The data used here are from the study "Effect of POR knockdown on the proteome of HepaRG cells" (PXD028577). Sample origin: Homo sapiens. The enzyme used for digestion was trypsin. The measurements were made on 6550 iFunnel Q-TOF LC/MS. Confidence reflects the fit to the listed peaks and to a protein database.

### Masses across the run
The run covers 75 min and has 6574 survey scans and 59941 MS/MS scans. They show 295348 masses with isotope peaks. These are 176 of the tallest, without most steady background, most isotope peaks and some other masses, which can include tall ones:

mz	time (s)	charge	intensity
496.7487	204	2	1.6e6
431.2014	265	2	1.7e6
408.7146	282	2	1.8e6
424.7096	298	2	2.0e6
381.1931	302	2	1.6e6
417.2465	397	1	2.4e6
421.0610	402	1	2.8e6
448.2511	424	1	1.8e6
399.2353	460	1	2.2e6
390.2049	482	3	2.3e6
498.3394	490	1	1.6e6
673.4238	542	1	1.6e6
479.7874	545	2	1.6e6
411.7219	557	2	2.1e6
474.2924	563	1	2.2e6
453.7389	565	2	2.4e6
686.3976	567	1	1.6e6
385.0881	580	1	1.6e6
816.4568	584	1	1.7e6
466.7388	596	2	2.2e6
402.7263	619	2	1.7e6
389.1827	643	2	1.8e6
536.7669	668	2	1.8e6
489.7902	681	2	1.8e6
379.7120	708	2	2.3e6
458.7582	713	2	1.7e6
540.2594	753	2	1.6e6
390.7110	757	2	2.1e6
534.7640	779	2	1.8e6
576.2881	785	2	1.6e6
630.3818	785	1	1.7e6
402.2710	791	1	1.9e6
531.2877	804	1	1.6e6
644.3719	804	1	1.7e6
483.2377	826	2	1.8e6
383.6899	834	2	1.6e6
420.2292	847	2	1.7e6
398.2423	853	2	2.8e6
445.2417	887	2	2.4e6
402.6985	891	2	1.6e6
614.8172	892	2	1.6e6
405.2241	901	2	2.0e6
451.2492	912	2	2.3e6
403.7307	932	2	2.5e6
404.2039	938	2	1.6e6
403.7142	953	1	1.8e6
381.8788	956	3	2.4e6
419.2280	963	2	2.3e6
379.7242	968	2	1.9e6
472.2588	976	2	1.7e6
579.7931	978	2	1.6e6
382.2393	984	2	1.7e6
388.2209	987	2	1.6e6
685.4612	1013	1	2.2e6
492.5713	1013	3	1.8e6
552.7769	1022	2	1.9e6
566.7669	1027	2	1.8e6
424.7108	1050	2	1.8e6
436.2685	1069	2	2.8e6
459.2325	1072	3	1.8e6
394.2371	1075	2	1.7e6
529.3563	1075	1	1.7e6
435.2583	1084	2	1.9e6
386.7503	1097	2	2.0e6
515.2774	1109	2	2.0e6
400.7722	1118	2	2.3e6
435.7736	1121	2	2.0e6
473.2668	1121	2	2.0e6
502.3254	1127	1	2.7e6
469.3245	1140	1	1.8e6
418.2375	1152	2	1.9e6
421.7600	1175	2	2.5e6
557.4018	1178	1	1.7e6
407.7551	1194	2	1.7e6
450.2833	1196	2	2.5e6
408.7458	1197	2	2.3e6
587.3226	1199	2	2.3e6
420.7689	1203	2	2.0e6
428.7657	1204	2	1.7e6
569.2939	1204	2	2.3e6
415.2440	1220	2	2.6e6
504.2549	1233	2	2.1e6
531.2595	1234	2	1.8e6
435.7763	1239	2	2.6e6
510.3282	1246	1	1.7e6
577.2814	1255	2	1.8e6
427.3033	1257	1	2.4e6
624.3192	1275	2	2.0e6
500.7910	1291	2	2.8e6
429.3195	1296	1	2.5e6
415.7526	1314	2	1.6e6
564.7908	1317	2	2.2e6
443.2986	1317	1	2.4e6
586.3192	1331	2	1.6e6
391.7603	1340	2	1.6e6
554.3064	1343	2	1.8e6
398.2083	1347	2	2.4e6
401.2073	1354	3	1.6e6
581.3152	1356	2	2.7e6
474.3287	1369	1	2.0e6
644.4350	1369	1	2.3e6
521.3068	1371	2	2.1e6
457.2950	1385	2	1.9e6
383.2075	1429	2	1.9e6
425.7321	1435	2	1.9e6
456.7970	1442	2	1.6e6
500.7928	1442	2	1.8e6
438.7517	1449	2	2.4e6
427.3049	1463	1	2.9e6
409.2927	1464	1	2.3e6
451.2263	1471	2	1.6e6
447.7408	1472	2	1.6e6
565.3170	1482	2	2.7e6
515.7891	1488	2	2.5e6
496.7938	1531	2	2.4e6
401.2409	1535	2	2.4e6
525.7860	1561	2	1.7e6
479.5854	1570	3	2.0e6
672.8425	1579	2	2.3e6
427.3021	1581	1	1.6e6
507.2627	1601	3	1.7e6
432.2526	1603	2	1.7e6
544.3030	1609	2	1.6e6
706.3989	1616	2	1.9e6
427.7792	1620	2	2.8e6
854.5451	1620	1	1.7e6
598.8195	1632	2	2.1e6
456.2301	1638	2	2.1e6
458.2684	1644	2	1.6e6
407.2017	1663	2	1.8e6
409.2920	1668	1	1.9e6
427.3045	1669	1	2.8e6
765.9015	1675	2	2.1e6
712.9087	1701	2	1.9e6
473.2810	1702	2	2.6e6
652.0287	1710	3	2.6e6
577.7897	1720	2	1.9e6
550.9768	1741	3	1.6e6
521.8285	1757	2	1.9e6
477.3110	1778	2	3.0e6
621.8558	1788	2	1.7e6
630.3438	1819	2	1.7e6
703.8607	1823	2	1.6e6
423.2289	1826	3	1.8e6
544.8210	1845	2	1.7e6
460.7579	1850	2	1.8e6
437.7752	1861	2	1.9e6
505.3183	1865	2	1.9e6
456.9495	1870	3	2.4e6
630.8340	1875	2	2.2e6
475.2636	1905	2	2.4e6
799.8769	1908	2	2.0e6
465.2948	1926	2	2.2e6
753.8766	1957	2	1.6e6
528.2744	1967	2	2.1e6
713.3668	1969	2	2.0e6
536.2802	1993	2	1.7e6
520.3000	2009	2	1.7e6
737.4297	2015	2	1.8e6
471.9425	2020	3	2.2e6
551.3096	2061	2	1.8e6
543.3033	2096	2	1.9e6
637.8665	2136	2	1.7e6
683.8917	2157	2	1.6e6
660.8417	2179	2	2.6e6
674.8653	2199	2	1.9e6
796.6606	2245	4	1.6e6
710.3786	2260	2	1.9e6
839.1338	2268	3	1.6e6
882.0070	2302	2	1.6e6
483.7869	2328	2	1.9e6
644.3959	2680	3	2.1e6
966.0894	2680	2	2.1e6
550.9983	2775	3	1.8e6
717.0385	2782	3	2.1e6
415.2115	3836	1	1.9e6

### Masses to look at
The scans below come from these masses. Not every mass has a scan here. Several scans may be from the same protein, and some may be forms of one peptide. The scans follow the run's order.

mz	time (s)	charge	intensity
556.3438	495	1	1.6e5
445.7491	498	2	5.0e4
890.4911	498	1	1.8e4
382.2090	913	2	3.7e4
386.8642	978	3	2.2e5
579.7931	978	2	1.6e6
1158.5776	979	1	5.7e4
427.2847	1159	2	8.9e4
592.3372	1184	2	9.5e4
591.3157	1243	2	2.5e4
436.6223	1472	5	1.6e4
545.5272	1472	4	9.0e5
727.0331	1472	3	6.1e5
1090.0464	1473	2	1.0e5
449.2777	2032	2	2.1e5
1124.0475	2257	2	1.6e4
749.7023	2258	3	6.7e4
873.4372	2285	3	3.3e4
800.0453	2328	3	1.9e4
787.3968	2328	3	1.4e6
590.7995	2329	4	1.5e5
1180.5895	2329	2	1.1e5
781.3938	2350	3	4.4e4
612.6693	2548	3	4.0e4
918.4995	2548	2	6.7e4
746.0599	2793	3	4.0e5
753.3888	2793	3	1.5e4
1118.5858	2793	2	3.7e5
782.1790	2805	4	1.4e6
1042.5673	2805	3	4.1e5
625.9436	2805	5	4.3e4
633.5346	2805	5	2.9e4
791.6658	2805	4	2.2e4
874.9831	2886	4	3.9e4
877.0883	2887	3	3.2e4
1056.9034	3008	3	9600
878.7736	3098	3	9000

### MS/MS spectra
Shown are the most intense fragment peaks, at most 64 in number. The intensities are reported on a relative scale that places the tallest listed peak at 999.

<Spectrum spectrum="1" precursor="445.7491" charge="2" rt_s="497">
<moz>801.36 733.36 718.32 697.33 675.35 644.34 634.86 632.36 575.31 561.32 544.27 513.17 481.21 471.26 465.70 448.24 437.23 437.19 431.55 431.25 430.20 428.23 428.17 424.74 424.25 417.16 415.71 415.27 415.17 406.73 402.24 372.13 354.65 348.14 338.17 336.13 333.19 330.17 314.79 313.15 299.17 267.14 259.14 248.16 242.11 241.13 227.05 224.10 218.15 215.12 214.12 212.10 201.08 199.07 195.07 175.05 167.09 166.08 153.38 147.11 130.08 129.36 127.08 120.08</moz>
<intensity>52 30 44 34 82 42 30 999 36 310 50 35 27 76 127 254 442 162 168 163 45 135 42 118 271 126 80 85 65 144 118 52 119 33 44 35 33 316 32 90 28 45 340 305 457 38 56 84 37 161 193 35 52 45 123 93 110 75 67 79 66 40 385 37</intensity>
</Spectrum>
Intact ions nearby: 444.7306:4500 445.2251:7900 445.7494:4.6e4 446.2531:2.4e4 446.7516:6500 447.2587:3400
Peak identities:
147.11,y1
248.16,y2
448.24,y4
561.32,y5
632.36,y6
402.24,y7²⁺
259.14,b2
330.17,b3
241.13,b2-H2O
242.11,b2-NH3
313.15,b3-NH3
437.23,prec-NH3²⁺
Best match: SK[+43.0058]ALEATK (prob. 85%); another sequence or form (prob. 15%)
Protein: Aldo-keto reductase family 1 member C1 (AKR1C1, Q04828)

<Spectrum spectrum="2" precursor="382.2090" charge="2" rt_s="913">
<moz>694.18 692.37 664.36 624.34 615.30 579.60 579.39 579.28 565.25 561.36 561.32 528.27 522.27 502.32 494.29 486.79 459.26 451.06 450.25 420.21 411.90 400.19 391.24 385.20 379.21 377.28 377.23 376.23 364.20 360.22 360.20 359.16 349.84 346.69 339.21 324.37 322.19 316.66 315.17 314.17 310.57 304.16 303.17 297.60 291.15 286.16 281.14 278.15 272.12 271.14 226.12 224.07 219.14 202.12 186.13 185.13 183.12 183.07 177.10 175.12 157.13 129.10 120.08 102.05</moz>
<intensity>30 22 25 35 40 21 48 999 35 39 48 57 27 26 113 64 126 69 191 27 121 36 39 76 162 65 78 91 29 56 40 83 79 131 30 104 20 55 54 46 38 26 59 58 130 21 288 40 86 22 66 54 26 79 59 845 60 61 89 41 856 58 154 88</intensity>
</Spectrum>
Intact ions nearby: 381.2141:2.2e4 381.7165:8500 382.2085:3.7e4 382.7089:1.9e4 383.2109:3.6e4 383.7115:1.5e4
Peak identities:
175.12,y1
322.19,y2
379.21,y3
450.25,y4
579.28,y5
692.37,y6
346.69,y6²⁺
185.13,b2
314.17,b3
385.20,b4
281.14,y5-H2O²⁺
157.13,a2
102.05,E immonium
120.08,F immonium
Best match: AIEAGFR (prob. 99%)
Protein: Aldo-keto reductase family 1 member C1 (AKR1C1, Q04828) (or a close relative)

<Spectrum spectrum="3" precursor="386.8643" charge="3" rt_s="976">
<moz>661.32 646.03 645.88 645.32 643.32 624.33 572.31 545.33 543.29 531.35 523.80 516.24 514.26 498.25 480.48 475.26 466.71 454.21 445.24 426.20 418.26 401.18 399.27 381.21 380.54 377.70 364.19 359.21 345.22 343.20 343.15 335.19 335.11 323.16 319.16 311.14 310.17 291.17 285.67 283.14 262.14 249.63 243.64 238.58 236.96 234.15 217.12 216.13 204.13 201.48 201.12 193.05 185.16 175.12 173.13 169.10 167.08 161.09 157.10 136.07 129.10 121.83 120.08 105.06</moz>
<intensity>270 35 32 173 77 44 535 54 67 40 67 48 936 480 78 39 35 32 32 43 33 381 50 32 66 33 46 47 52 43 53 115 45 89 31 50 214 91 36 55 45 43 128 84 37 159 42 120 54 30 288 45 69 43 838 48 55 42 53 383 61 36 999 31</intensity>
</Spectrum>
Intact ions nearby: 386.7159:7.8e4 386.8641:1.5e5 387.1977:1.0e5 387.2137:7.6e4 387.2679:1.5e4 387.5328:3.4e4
Peak identities:
234.15,y2
335.19,y3
498.25,y4
249.63,y4²⁺
645.32,y5
323.16,y5²⁺
401.18,b3
514.26,b4
661.32,b5
129.10,y1-H2O
216.13,y2-H2O
217.12,y2-NH3
643.32,b5-H2O
454.21,b7-H2O²⁺
283.14,internal FY-CO
311.14,internal FY
120.08,F immonium
136.07,Y immonium
Best match: REDIFYTSK (prob. 99%)
Protein: Aldo-keto reductase family 1 member C1 (AKR1C1, Q04828) (or a close relative)

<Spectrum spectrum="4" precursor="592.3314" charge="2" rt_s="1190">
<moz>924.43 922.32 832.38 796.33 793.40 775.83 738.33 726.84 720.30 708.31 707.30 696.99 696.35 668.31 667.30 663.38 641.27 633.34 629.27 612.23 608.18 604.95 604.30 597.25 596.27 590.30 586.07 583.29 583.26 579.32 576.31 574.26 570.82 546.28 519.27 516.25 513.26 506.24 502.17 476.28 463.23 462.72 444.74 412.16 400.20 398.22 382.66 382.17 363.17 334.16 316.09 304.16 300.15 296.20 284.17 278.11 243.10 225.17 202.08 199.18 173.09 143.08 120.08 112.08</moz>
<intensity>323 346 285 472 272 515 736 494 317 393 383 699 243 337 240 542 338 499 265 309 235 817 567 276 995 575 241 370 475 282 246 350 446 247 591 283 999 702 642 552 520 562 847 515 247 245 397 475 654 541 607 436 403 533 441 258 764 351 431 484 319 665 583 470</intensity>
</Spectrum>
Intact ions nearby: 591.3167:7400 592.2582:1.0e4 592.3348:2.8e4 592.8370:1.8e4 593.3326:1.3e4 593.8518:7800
Peak identities: nothing assigned
Best match: unidentified

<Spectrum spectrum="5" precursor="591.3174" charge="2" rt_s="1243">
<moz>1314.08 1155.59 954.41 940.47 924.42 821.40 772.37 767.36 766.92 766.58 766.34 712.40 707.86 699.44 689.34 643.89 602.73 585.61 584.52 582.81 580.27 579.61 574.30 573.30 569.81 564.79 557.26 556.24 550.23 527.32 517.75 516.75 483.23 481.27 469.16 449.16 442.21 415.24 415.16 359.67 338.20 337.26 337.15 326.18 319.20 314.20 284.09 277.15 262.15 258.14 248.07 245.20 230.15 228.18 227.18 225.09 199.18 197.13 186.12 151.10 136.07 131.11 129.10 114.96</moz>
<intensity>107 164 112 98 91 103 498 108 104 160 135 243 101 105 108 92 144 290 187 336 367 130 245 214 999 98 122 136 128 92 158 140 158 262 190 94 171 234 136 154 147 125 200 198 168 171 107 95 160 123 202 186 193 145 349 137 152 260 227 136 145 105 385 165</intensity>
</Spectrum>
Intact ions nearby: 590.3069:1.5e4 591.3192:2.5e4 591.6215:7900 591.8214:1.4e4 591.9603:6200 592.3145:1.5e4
Peak identities: nothing assigned
Best match: unknown

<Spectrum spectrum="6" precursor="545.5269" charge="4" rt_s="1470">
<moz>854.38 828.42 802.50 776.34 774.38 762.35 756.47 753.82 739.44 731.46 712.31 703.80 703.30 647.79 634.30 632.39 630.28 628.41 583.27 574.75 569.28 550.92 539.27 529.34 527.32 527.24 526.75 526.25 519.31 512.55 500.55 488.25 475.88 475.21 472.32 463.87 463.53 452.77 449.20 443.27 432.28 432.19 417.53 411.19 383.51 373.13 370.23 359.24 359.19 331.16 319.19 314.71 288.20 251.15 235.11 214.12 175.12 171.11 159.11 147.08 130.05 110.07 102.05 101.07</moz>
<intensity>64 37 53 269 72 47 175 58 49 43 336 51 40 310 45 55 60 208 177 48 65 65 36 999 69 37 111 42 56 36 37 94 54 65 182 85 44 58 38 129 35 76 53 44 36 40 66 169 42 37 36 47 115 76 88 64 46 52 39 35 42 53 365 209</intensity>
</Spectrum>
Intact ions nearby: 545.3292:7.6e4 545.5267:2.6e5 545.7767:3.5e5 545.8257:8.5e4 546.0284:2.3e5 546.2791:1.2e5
Peak identities:
175.12,y1
288.20,y2
359.24,y3
472.32,y4
529.34,y5
628.41,y6
314.71,y6²⁺
756.47,y7
828.42,y14²⁺
251.15,b2
331.16,b6²⁺
774.38,b7
526.25,b9²⁺
583.27,b10²⁺
647.79,b11²⁺
432.19,b11³⁺
712.31,b12²⁺
475.21,b12³⁺
776.34,b13²⁺
550.92,b14³⁺
854.38,b15²⁺
739.44,y7-NH3
574.75,b10-NH3²⁺
703.30,b12-H2O²⁺
703.80,b12-NH3²⁺
373.13,internal NEE
101.07,Q immonium
102.05,E immonium
110.07,H immonium
Best match: HIDSAHLYNNEEQVGLAIR (prob. 99%)
Protein: Aldo-keto reductase family 1 member C1 (AKR1C1, Q04828) (or a close relative)
Further peaks fit a co-eluting peptide: VSTAVLSITAK (2+, m/z 545.33): y3 319.19, b4 359.19, y5 519.31, y6 632.39, y7 731.46, y8 802.50

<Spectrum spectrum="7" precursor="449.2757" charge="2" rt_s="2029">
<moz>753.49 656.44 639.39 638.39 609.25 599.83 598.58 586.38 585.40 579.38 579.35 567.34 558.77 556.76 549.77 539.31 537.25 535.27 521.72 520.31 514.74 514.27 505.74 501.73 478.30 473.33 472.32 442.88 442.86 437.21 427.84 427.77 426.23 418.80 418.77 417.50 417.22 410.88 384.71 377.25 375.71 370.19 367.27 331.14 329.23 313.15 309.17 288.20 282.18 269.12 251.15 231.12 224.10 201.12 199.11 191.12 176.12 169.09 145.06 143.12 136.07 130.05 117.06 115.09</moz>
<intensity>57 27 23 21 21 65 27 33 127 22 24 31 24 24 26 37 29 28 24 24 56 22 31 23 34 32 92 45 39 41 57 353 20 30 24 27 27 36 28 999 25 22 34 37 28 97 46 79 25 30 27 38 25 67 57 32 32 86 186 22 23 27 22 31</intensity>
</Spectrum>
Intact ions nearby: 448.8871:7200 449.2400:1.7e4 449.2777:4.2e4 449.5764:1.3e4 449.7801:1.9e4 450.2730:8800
Peak identities:
288.20,y2
472.32,y4
585.40,y5
656.44,y6
753.49,y7
377.25,y7²⁺
145.06,b1
313.15,b3
426.23,b4
539.31,b5
224.10,b2-H2O
117.06,a1
169.09,internal PA
282.18,internal PAL
579.38,internal PALIAL
Best match: [+43.0058]-TPALIALR (prob. 90%)
Protein: Aldo-keto reductase family 1 member C1 (AKR1C1, Q04828) (or a close relative)

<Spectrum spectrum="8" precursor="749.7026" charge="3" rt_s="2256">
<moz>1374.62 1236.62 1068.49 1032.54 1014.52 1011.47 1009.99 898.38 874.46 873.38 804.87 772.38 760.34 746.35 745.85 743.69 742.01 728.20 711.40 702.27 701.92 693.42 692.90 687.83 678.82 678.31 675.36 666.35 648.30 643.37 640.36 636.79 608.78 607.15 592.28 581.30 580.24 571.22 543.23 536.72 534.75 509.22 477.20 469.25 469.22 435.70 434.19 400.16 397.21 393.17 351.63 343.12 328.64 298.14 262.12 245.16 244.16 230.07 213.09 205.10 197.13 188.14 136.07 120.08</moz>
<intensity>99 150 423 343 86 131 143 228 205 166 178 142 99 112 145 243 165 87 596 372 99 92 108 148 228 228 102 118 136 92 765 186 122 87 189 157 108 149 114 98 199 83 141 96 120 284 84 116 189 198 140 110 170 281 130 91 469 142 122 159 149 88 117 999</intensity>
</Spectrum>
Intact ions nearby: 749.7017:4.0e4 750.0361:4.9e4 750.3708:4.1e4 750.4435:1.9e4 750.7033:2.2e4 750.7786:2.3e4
Peak identities:
244.16,y2
640.36,y6
711.40,y7
874.46,y8
1032.54,y10
1236.62,y12
675.36,y13²⁺
230.07,b2
571.22,b5
702.27,b6
351.63,b6²⁺
400.16,b7²⁺
898.38,b8
1011.47,b9
1068.49,b10
534.75,b10²⁺
636.79,b12²⁺
1014.52,y10-H2O
581.30,y11-H2O²⁺
666.35,y13-H2O²⁺
343.12,b6-NH3²⁺
678.31,b13-H2O²⁺
760.34,b14-NH3²⁺
543.23,a5
743.69,prec-H2O³⁺
197.13,internal PV
205.10,internal GF
262.12,internal GFG
298.14,internal PAE
393.17,internal GTYA
397.21,internal PAEV
120.08,F immonium
136.07,Y immonium
Best match: NDGHFMPVLGFGTYAPAEVPK (prob. 99%)
Protein: Aldo-keto reductase family 1 member C1 (AKR1C1, Q04828) (or a close relative)

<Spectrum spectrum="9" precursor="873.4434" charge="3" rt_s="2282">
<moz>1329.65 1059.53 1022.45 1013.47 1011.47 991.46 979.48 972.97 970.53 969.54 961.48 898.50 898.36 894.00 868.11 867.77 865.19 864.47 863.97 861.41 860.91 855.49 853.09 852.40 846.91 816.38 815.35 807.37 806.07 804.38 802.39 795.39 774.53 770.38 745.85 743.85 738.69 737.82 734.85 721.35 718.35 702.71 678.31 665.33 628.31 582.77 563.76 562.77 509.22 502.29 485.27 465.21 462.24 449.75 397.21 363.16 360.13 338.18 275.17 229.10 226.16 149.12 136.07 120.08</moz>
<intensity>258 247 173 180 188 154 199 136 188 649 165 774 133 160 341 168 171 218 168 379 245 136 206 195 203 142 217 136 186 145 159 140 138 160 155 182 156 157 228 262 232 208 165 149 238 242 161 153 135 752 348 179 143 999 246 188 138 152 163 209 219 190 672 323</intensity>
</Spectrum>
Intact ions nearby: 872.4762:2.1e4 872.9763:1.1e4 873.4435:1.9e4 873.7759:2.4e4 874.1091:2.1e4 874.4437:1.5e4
Peak identities:
502.29,y4
898.50,y8
449.75,y8²⁺
969.54,y9
485.27,y9²⁺
815.35,b7
1011.47,b9
562.77,b10²⁺
743.85,b14²⁺
860.91,b16²⁺
582.77,b11-NH3²⁺
734.85,b14-H2O²⁺
816.38,b15-H2O²⁺
852.40,b16-NH3²⁺
867.77,prec-NH3³⁺
226.16,internal PK
229.10,internal MP
363.16,internal GFGT
397.21,internal PAEV
120.08,F immonium
136.07,Y immonium
861.41,b16²⁺ iso1
868.11,prec-NH3³⁺ iso1
Best match: LNDGHFMPVLGFGTYAPAEVPKSK[+43.0058] (prob. 40%); another sequence or form (prob. 60%)
Protein: Aldo-keto reductase family 1 member C1 (AKR1C1, Q04828) (or a close relative), if the peptide is right

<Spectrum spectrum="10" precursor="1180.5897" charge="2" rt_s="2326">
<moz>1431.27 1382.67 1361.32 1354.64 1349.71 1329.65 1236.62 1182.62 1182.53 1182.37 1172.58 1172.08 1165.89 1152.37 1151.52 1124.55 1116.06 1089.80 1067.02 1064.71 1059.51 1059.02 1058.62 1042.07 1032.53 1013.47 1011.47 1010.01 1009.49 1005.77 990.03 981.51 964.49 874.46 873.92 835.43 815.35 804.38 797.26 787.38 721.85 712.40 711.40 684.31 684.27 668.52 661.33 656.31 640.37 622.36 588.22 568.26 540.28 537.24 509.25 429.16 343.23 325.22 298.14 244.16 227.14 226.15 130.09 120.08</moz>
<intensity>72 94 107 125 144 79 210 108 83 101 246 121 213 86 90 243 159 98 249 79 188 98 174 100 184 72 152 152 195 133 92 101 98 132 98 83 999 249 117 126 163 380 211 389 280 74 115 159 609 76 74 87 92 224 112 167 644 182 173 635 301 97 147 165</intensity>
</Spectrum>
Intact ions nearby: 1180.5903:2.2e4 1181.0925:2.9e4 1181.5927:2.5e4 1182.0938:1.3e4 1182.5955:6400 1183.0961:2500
Relative to scan 8, this peptide measures about 113.08 Da heavier. The peaks in common include scan 8's y2, y6, y7, y8, y10 and y12. Shifted by that mass: that scan's b5 to 684.31 (b6 here), b6 to 815.35 (b7 here), b8 to 1011.47 (b9 here), b9 to 1124.55 (b10 here).
Peak identities:
244.16,y2
343.23,y3
640.37,y6
711.40,y7
874.46,y8
1032.53,y10
1236.62,y12
1349.71,y13
1067.02,y20²⁺
537.24,b5
684.31,b6
815.35,b7
1011.47,b9
1124.55,b10
1009.49,b19²⁺
1059.02,b20²⁺
130.09,y1-NH3
226.15,y2-H2O
227.14,y2-NH3
325.22,y3-H2O
622.36,y6-H2O
656.31,b12-NH3²⁺
509.25,a5
1172.08,prec-NH3²⁺
298.14,internal PAE
120.08,F immonium
1172.58,prec-NH3²⁺ iso1
Best match: LNDGHFMPVLGFGTYAPAEVPK (prob. 99%)
Protein: Aldo-keto reductase family 1 member C1 (AKR1C1, Q04828) (or a close relative)

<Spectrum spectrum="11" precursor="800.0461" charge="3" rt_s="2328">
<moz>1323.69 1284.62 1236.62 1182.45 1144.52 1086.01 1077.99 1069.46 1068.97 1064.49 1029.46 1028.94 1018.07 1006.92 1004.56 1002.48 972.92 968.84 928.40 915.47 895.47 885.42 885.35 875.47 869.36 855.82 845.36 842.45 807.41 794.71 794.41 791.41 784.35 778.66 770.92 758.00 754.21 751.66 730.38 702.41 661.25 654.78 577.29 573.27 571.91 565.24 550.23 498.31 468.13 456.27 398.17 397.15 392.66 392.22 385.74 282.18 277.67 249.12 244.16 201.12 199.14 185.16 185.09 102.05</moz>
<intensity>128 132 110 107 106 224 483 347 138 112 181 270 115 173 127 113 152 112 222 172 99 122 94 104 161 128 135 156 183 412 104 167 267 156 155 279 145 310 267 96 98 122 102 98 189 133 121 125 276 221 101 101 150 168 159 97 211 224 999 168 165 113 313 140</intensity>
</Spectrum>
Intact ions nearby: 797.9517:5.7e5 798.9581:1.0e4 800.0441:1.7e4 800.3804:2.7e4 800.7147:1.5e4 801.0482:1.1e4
Peak identities: nothing assigned
Best match: unidentified

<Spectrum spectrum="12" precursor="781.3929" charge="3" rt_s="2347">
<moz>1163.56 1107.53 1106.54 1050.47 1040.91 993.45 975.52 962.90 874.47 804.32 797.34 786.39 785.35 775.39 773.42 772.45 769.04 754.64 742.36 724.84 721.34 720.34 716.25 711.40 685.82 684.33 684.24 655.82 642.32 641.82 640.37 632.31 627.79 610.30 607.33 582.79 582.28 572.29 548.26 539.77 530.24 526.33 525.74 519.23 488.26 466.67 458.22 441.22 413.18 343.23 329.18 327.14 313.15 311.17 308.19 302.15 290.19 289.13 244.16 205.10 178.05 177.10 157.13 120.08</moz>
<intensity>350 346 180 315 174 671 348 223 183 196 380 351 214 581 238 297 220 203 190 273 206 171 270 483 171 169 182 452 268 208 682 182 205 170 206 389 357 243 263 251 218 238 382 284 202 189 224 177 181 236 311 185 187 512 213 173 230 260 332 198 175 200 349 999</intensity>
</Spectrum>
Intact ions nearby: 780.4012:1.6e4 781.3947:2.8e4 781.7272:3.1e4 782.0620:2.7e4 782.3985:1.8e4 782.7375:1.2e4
Relative to scan 10, the neutral mass is about 18.01 Da lighter. Recurring here: scan 10's y2, y3, y6, y7 and y8. Moved by the same mass: that scan's b5 to 519.23, b7 to 797.34, b9 to 993.45, b10 to 1106.54.
Peak identities:
244.16,y2
343.23,y3
640.37,y6
711.40,y7
874.47,y8
975.52,y9
488.26,y9²⁺
773.42,y15²⁺
519.23,b5
797.34,b7
993.45,b9
1106.54,b10
1163.56,b11
582.28,b11²⁺
655.82,b12²⁺
684.33,b13²⁺
610.30,y12-NH3²⁺
775.39,prec-H2O³⁺
177.10,internal GF-CO
205.10,internal GF
120.08,F immonium
Best match: LND[-18.0106]GHFMPVLGFGTYAPAEVPK (prob. 80%); another sequence or form (prob. 20%)
Protein: Aldo-keto reductase family 1 member C1 (AKR1C1, Q04828) (or a close relative), if the peptide is right

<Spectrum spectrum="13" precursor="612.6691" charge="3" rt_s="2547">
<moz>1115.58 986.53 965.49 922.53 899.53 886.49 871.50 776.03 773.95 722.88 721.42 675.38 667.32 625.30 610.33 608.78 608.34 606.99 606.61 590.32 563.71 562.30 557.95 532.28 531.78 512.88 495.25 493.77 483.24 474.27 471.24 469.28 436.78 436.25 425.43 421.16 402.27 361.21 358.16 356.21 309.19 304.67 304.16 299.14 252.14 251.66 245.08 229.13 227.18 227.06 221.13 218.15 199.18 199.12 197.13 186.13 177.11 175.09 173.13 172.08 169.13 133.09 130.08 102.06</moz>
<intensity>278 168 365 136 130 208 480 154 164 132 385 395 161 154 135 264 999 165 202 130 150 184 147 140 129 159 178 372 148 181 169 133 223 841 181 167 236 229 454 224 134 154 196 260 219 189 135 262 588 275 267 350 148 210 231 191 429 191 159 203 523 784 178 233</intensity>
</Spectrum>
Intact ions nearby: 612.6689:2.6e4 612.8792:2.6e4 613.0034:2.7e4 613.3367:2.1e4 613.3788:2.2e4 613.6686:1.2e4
Peak identities:
218.15,y2
402.27,y4
562.30,y5
675.38,y6
871.50,y8
436.25,y8²⁺
986.53,y9
493.77,y9²⁺
1115.58,y10
299.14,b3
495.25,b5
608.34,b6
721.42,b7
965.49,b9
130.08,y1-NH3
590.32,b6-H2O
606.99,prec-NH3³⁺
358.16,internal LED
471.24,internal LLED
Best match: PNSPVLLEDPVLC[+57.0215]ALAK (prob. 99%)
Protein: Aldo-keto reductase family 1 member C1 (AKR1C1, Q04828) (or a close relative)

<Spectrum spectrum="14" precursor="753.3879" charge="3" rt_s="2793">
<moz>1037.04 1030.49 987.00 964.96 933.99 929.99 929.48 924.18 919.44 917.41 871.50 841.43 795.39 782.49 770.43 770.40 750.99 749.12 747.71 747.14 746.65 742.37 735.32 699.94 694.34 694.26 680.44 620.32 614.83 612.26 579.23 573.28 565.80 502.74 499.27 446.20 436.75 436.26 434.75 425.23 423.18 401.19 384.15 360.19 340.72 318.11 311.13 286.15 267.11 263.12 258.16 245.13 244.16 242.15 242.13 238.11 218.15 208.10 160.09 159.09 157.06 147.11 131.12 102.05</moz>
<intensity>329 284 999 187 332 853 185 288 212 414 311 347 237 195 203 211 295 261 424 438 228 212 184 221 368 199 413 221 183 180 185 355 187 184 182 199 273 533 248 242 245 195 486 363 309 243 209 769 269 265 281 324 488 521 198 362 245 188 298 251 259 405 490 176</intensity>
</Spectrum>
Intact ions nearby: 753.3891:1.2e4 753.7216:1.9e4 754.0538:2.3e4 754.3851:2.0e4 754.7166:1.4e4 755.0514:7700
Peak identities: nothing assigned
Best match: no confident match

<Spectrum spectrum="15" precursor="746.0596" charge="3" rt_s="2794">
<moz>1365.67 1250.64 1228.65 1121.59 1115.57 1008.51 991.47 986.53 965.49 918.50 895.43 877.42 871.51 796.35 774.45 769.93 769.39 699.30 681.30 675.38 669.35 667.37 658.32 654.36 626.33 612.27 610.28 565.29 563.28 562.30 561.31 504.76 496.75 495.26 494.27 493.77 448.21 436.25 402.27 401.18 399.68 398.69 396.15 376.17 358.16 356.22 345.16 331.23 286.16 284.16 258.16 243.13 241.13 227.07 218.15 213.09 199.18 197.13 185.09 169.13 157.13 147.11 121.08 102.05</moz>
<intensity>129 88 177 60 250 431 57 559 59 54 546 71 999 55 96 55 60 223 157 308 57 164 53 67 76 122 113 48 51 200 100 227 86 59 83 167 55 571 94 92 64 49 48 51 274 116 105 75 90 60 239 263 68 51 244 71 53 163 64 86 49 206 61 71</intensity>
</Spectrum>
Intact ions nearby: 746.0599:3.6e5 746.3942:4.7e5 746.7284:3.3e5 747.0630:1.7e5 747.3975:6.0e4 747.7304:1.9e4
Compared with scan 13, this peptide measures about 400.17 Da heavier. Shared peaks include scan 13's y4, y5, y6, y8, y8²⁺, y9, y9²⁺ and y10. Shifted by that mass: that scan's b3 to 699.30 (b6 here), b5 to 895.43 (b8 here), b6 to 1008.51 (b9 here), b7 to 1121.59 (b10 here), b9 to 1365.67 (b12 here).
Peak identities:
147.11,y1
218.15,y2
331.23,y3
402.27,y4
562.30,y5
675.38,y6
774.45,y7
871.51,y8
436.25,y8²⁺
986.53,y9
493.77,y9²⁺
1115.57,y10
1228.65,y11
918.50,y17²⁺
286.16,b2
401.18,b3
612.27,b5
699.30,b6
796.35,b7
895.43,b8
1008.51,b9
1121.59,b10
1250.64,b11
1365.67,b12
681.30,b6-H2O
877.42,b8-H2O
991.47,b9-NH3
258.16,a2
169.13,internal PV-CO
185.09,internal SP
197.13,internal PV
213.09,internal DP
243.13,internal LE
284.16,internal SPV
345.16,internal LC[+57.0215]A
356.22,internal LLE
358.16,internal LED
495.26,internal PNSPV
654.36,internal PVLC[+57.0215]AL
667.37,internal PVLLED
102.05,E immonium
Best match: WVDPNSPVLLEDPVLC[+57.0215]ALAK (prob. 99%)
Protein: Aldo-keto reductase family 1 member C1 (AKR1C1, Q04828) (or a close relative)

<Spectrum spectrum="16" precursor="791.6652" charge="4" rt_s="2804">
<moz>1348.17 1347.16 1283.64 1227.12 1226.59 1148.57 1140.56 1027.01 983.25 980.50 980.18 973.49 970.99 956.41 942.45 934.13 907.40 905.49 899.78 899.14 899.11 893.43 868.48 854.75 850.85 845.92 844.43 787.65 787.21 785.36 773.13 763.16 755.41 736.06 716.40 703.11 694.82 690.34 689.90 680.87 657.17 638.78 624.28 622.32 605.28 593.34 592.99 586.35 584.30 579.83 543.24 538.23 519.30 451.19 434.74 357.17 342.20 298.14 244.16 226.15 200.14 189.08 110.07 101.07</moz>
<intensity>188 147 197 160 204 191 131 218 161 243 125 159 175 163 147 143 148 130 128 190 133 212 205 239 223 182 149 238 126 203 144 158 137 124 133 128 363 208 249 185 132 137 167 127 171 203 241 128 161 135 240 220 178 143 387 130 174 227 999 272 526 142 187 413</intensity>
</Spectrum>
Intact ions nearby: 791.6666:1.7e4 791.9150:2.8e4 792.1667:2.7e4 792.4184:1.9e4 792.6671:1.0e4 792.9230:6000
Peak identities: nothing assigned
Best match: not identified

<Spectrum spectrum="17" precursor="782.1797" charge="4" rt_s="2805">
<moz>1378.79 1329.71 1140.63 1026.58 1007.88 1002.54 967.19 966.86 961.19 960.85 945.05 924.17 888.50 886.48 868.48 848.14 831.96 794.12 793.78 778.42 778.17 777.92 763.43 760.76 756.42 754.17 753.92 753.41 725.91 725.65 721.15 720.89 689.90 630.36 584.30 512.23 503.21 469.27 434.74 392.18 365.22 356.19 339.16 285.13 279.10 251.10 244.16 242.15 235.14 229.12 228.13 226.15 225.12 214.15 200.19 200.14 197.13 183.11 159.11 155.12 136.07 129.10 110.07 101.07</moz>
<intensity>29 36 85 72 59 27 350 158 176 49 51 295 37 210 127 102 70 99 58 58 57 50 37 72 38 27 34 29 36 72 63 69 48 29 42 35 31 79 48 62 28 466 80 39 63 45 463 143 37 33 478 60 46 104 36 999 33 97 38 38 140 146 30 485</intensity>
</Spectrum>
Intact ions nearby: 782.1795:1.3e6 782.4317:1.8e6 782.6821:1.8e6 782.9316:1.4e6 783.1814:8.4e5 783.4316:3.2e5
Peak identities:
244.16,y2
868.48,y8
434.74,y8²⁺
1378.79,y13
689.90,y13²⁺
763.43,y14²⁺
831.96,y15²⁺
888.50,y16²⁺
945.05,y17²⁺
630.36,y17³⁺
1026.58,y18²⁺
1140.63,y20²⁺
760.76,y20³⁺
793.78,y21³⁺
848.14,y22³⁺
886.48,y23³⁺
924.17,y24³⁺
966.86,y25³⁺
228.13,b2
356.19,b3
469.27,b4
584.30,b5
753.41,b19³⁺
129.10,y1-H2O
226.15,y2-H2O
339.16,b3-NH3
200.14,a2
777.92,prec-NH3⁴⁺
197.13,internal PV
214.15,internal LQ-CO
229.12,internal LD
242.15,internal LQ
251.10,internal DY-CO
279.10,internal DY
285.13,internal HF
392.18,internal LDY
512.23,internal PGEEV
101.07,Q immonium
110.07,H immonium
136.07,Y immonium
778.17,prec-NH3⁴⁺ iso1
778.42,prec-NH3⁴⁺ iso2
794.12,y21³⁺ iso1
967.19,y25³⁺ iso1
Best match: NLQLDYVDLYLIHFPVSVKPGEEVIPK (prob. 99%)
Protein: Aldo-keto reductase family 1 member C1 (AKR1C1, Q04828) (or a close relative)

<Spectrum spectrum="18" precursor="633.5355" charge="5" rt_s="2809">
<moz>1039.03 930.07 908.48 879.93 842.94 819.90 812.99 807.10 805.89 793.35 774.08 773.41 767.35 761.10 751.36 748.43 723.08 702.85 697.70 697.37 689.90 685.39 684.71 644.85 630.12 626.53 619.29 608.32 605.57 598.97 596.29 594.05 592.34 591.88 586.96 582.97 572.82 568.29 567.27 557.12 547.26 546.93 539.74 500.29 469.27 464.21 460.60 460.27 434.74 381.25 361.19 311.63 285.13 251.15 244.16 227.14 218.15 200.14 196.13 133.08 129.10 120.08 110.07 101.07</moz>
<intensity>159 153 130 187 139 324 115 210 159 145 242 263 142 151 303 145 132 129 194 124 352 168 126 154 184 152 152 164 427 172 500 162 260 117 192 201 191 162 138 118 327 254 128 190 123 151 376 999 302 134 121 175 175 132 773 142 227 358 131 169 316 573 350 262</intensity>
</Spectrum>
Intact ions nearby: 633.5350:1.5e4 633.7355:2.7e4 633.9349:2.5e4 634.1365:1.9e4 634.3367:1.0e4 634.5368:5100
Peak identities: nothing assigned
Best match: unidentified

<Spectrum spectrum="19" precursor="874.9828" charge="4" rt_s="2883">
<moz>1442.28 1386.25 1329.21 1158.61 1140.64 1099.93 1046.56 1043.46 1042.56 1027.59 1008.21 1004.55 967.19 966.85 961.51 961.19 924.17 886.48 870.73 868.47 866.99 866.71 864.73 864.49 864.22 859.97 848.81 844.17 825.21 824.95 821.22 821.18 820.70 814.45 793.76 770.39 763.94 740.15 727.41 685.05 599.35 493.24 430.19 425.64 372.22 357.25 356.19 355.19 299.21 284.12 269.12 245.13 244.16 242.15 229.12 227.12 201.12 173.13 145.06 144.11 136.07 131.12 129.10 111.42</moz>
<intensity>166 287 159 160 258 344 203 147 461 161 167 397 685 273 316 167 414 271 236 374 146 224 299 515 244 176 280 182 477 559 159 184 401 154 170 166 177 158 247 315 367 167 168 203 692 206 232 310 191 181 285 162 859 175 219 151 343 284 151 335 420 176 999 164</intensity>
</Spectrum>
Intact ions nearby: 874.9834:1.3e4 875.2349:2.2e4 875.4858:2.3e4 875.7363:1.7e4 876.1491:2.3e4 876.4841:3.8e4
Peak identities:
244.16,y2
357.25,y3
868.47,y8
1140.64,y20²⁺
1329.21,y23²⁺
886.48,y23³⁺
924.17,y24³⁺
966.85,y25³⁺
1004.55,y26³⁺
1042.56,y27³⁺
824.95,y28⁴⁺
201.12,b2
372.22,b3
599.35,b5
727.41,b6
129.10,y1-H2O
355.19,b3-NH3
173.13,a2
870.73,prec-NH3⁴⁺
284.12,internal PGE
356.19,internal NLQ
136.07,Y immonium
825.21,y28⁴⁺ iso1
967.19,y25³⁺ iso1
Best match: SLK[+43.0058]NLQLDYVDLYLIHFPVSVKPGEEVIPK (prob. 40%); another sequence or form (prob. 60%)
Protein: Aldo-keto reductase family 1 member C1 (AKR1C1, Q04828) (or a close relative), if the peptide is right

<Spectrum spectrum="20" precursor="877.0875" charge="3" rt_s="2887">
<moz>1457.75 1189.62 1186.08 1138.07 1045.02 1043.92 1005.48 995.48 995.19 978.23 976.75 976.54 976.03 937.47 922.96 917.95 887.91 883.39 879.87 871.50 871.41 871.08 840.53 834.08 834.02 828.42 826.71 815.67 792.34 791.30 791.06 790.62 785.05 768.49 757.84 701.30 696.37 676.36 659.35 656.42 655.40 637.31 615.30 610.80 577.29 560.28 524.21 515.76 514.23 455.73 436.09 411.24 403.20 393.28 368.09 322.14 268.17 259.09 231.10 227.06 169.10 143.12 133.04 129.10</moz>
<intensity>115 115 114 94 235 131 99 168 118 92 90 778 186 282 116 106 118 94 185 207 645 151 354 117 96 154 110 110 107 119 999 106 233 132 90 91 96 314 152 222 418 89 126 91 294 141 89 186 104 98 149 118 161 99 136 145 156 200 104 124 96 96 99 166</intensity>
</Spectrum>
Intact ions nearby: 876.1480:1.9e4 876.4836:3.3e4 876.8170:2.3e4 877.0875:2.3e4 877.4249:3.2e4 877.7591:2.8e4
Peak identities: nothing assigned
Best match: no peptide assigned

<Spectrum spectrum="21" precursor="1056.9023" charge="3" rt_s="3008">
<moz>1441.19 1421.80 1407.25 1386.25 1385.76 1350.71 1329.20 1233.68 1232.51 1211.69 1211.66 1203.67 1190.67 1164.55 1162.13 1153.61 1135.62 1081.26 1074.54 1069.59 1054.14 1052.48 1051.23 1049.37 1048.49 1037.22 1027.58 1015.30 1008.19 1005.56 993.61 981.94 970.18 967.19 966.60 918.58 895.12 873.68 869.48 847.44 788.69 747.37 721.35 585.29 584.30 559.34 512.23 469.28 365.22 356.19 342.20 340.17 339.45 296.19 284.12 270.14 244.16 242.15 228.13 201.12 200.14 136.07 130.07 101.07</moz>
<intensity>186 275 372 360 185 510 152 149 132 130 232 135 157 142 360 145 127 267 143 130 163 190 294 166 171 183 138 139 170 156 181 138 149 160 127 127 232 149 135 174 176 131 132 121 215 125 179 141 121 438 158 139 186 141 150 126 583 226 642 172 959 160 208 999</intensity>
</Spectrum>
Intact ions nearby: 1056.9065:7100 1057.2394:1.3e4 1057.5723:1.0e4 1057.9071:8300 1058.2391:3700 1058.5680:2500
Peak identities: nothing assigned
Best match: none found

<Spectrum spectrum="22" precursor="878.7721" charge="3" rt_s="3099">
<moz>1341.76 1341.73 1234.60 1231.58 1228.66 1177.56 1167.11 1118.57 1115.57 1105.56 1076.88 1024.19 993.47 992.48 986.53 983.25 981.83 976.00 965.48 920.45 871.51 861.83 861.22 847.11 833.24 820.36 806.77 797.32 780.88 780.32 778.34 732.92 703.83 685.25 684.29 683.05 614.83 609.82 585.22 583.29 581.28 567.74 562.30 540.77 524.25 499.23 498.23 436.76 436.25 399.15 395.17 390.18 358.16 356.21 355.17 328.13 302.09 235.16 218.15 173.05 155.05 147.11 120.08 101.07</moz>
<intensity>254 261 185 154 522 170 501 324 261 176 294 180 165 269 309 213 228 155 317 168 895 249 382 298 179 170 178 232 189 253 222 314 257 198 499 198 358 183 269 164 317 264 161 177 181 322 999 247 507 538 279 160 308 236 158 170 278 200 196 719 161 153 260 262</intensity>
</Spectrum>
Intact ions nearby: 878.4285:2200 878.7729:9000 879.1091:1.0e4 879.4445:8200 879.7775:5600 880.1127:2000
Compared with scan 15, this peptide measures about 398.14 Da heavier. Recurring here: that scan's y1, y2, y5, y8, y8²⁺, y9, y10 and y11. Moved by the same mass: scan 15's b2 to 684.29 (b5 here).
Peak identities:
147.11,y1
218.15,y2
562.30,y5
871.51,y8
436.25,y8²⁺
986.53,y9
1115.57,y10
1228.66,y11
614.83,y11²⁺
1341.73,y12
976.00,y18²⁺
1118.57,y20²⁺
1167.11,y21²⁺
173.05,b1
302.09,b2
399.15,b3
585.22,b4
684.29,b5
358.16,internal LED
Best match: [+43.0058]-EEPWVDPNSPVLLEDPVLC[+57.0215]ALAK (prob. 90%)
Protein: Aldo-keto reductase family 1 member C1 (AKR1C1, Q04828) (or a close relative)

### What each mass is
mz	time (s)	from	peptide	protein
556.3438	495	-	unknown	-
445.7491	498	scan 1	SK[+43.0058]ALEATK	AKR1C1
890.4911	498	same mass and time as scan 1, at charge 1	SK[+43.0058]ALEATK	AKR1C1
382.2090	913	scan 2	AIEAGFR	AKR1C1 (or a close relative)
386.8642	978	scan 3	REDIFYTSK	AKR1C1 (or a close relative)
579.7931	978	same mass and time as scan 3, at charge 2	REDIFYTSK	AKR1C1 (or a close relative)
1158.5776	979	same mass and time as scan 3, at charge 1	REDIFYTSK	AKR1C1 (or a close relative)
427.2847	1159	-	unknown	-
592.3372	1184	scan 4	unknown	-
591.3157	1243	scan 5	unknown	-
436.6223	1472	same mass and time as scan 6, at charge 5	HIDSAHLYNNEEQVGLAIR	AKR1C1 (or a close relative)
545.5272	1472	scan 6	HIDSAHLYNNEEQVGLAIR	AKR1C1 (or a close relative)
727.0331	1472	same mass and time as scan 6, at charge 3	HIDSAHLYNNEEQVGLAIR	AKR1C1 (or a close relative)
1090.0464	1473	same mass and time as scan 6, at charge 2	HIDSAHLYNNEEQVGLAIR	AKR1C1 (or a close relative)
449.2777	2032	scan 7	[+43.0058]-TPALIALR	AKR1C1 (or a close relative)
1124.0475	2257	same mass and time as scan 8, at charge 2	NDGHFMPVLGFGTYAPAEVPK	AKR1C1 (or a close relative)
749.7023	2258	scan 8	NDGHFMPVLGFGTYAPAEVPK	AKR1C1 (or a close relative)
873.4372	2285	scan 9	LNDGHFMPVLGFGTYAPAEVPKSK[+43.0058] (only a guess)	AKR1C1 (or a close relative), if the peptide is right
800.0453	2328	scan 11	unknown	-
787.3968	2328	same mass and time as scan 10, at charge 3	LNDGHFMPVLGFGTYAPAEVPK	AKR1C1 (or a close relative)
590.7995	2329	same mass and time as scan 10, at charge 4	LNDGHFMPVLGFGTYAPAEVPK	AKR1C1 (or a close relative)
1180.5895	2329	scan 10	LNDGHFMPVLGFGTYAPAEVPK	AKR1C1 (or a close relative)
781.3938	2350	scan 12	LND[-18.0106]GHFMPVLGFGTYAPAEVPK (uncertain)	AKR1C1 (or a close relative), if the peptide is right
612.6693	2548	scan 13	PNSPVLLEDPVLC[+57.0215]ALAK	AKR1C1 (or a close relative)
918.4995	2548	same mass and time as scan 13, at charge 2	PNSPVLLEDPVLC[+57.0215]ALAK	AKR1C1 (or a close relative)
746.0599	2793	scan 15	WVDPNSPVLLEDPVLC[+57.0215]ALAK	AKR1C1 (or a close relative)
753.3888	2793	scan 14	unknown	-
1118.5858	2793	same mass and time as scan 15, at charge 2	WVDPNSPVLLEDPVLC[+57.0215]ALAK	AKR1C1 (or a close relative)
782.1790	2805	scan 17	NLQLDYVDLYLIHFPVSVKPGEEVIPK	AKR1C1 (or a close relative)
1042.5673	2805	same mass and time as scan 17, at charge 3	NLQLDYVDLYLIHFPVSVKPGEEVIPK	AKR1C1 (or a close relative)
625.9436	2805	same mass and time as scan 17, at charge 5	NLQLDYVDLYLIHFPVSVKPGEEVIPK	AKR1C1 (or a close relative)
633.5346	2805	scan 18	unknown	-
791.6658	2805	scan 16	unknown	-
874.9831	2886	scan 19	SLK[+43.0058]NLQLDYVDLYLIHFPVSVKPGEEVIPK (only a guess)	AKR1C1 (or a close relative), if the peptide is right
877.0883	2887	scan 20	unknown	-
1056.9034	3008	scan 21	unknown	-
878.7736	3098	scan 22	[+43.0058]-EEPWVDPNSPVLLEDPVLC[+57.0215]ALAK	AKR1C1 (or a close relative)

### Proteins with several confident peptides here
- Scans 1, 2, 3, 6, 7, 8, 10, 13, 15, 17 and 22: 11 peptides of Aldo-keto reductase family 1 member C1 (AKR1C1, Q04828). These scans cover residues 10-39, 41-66, 76-84, 105-131, 224-246 and 251-258 of its 323 residues. 10 of the peptides could also come from a close relative. Scans 9, 12 and 19 may belong here too.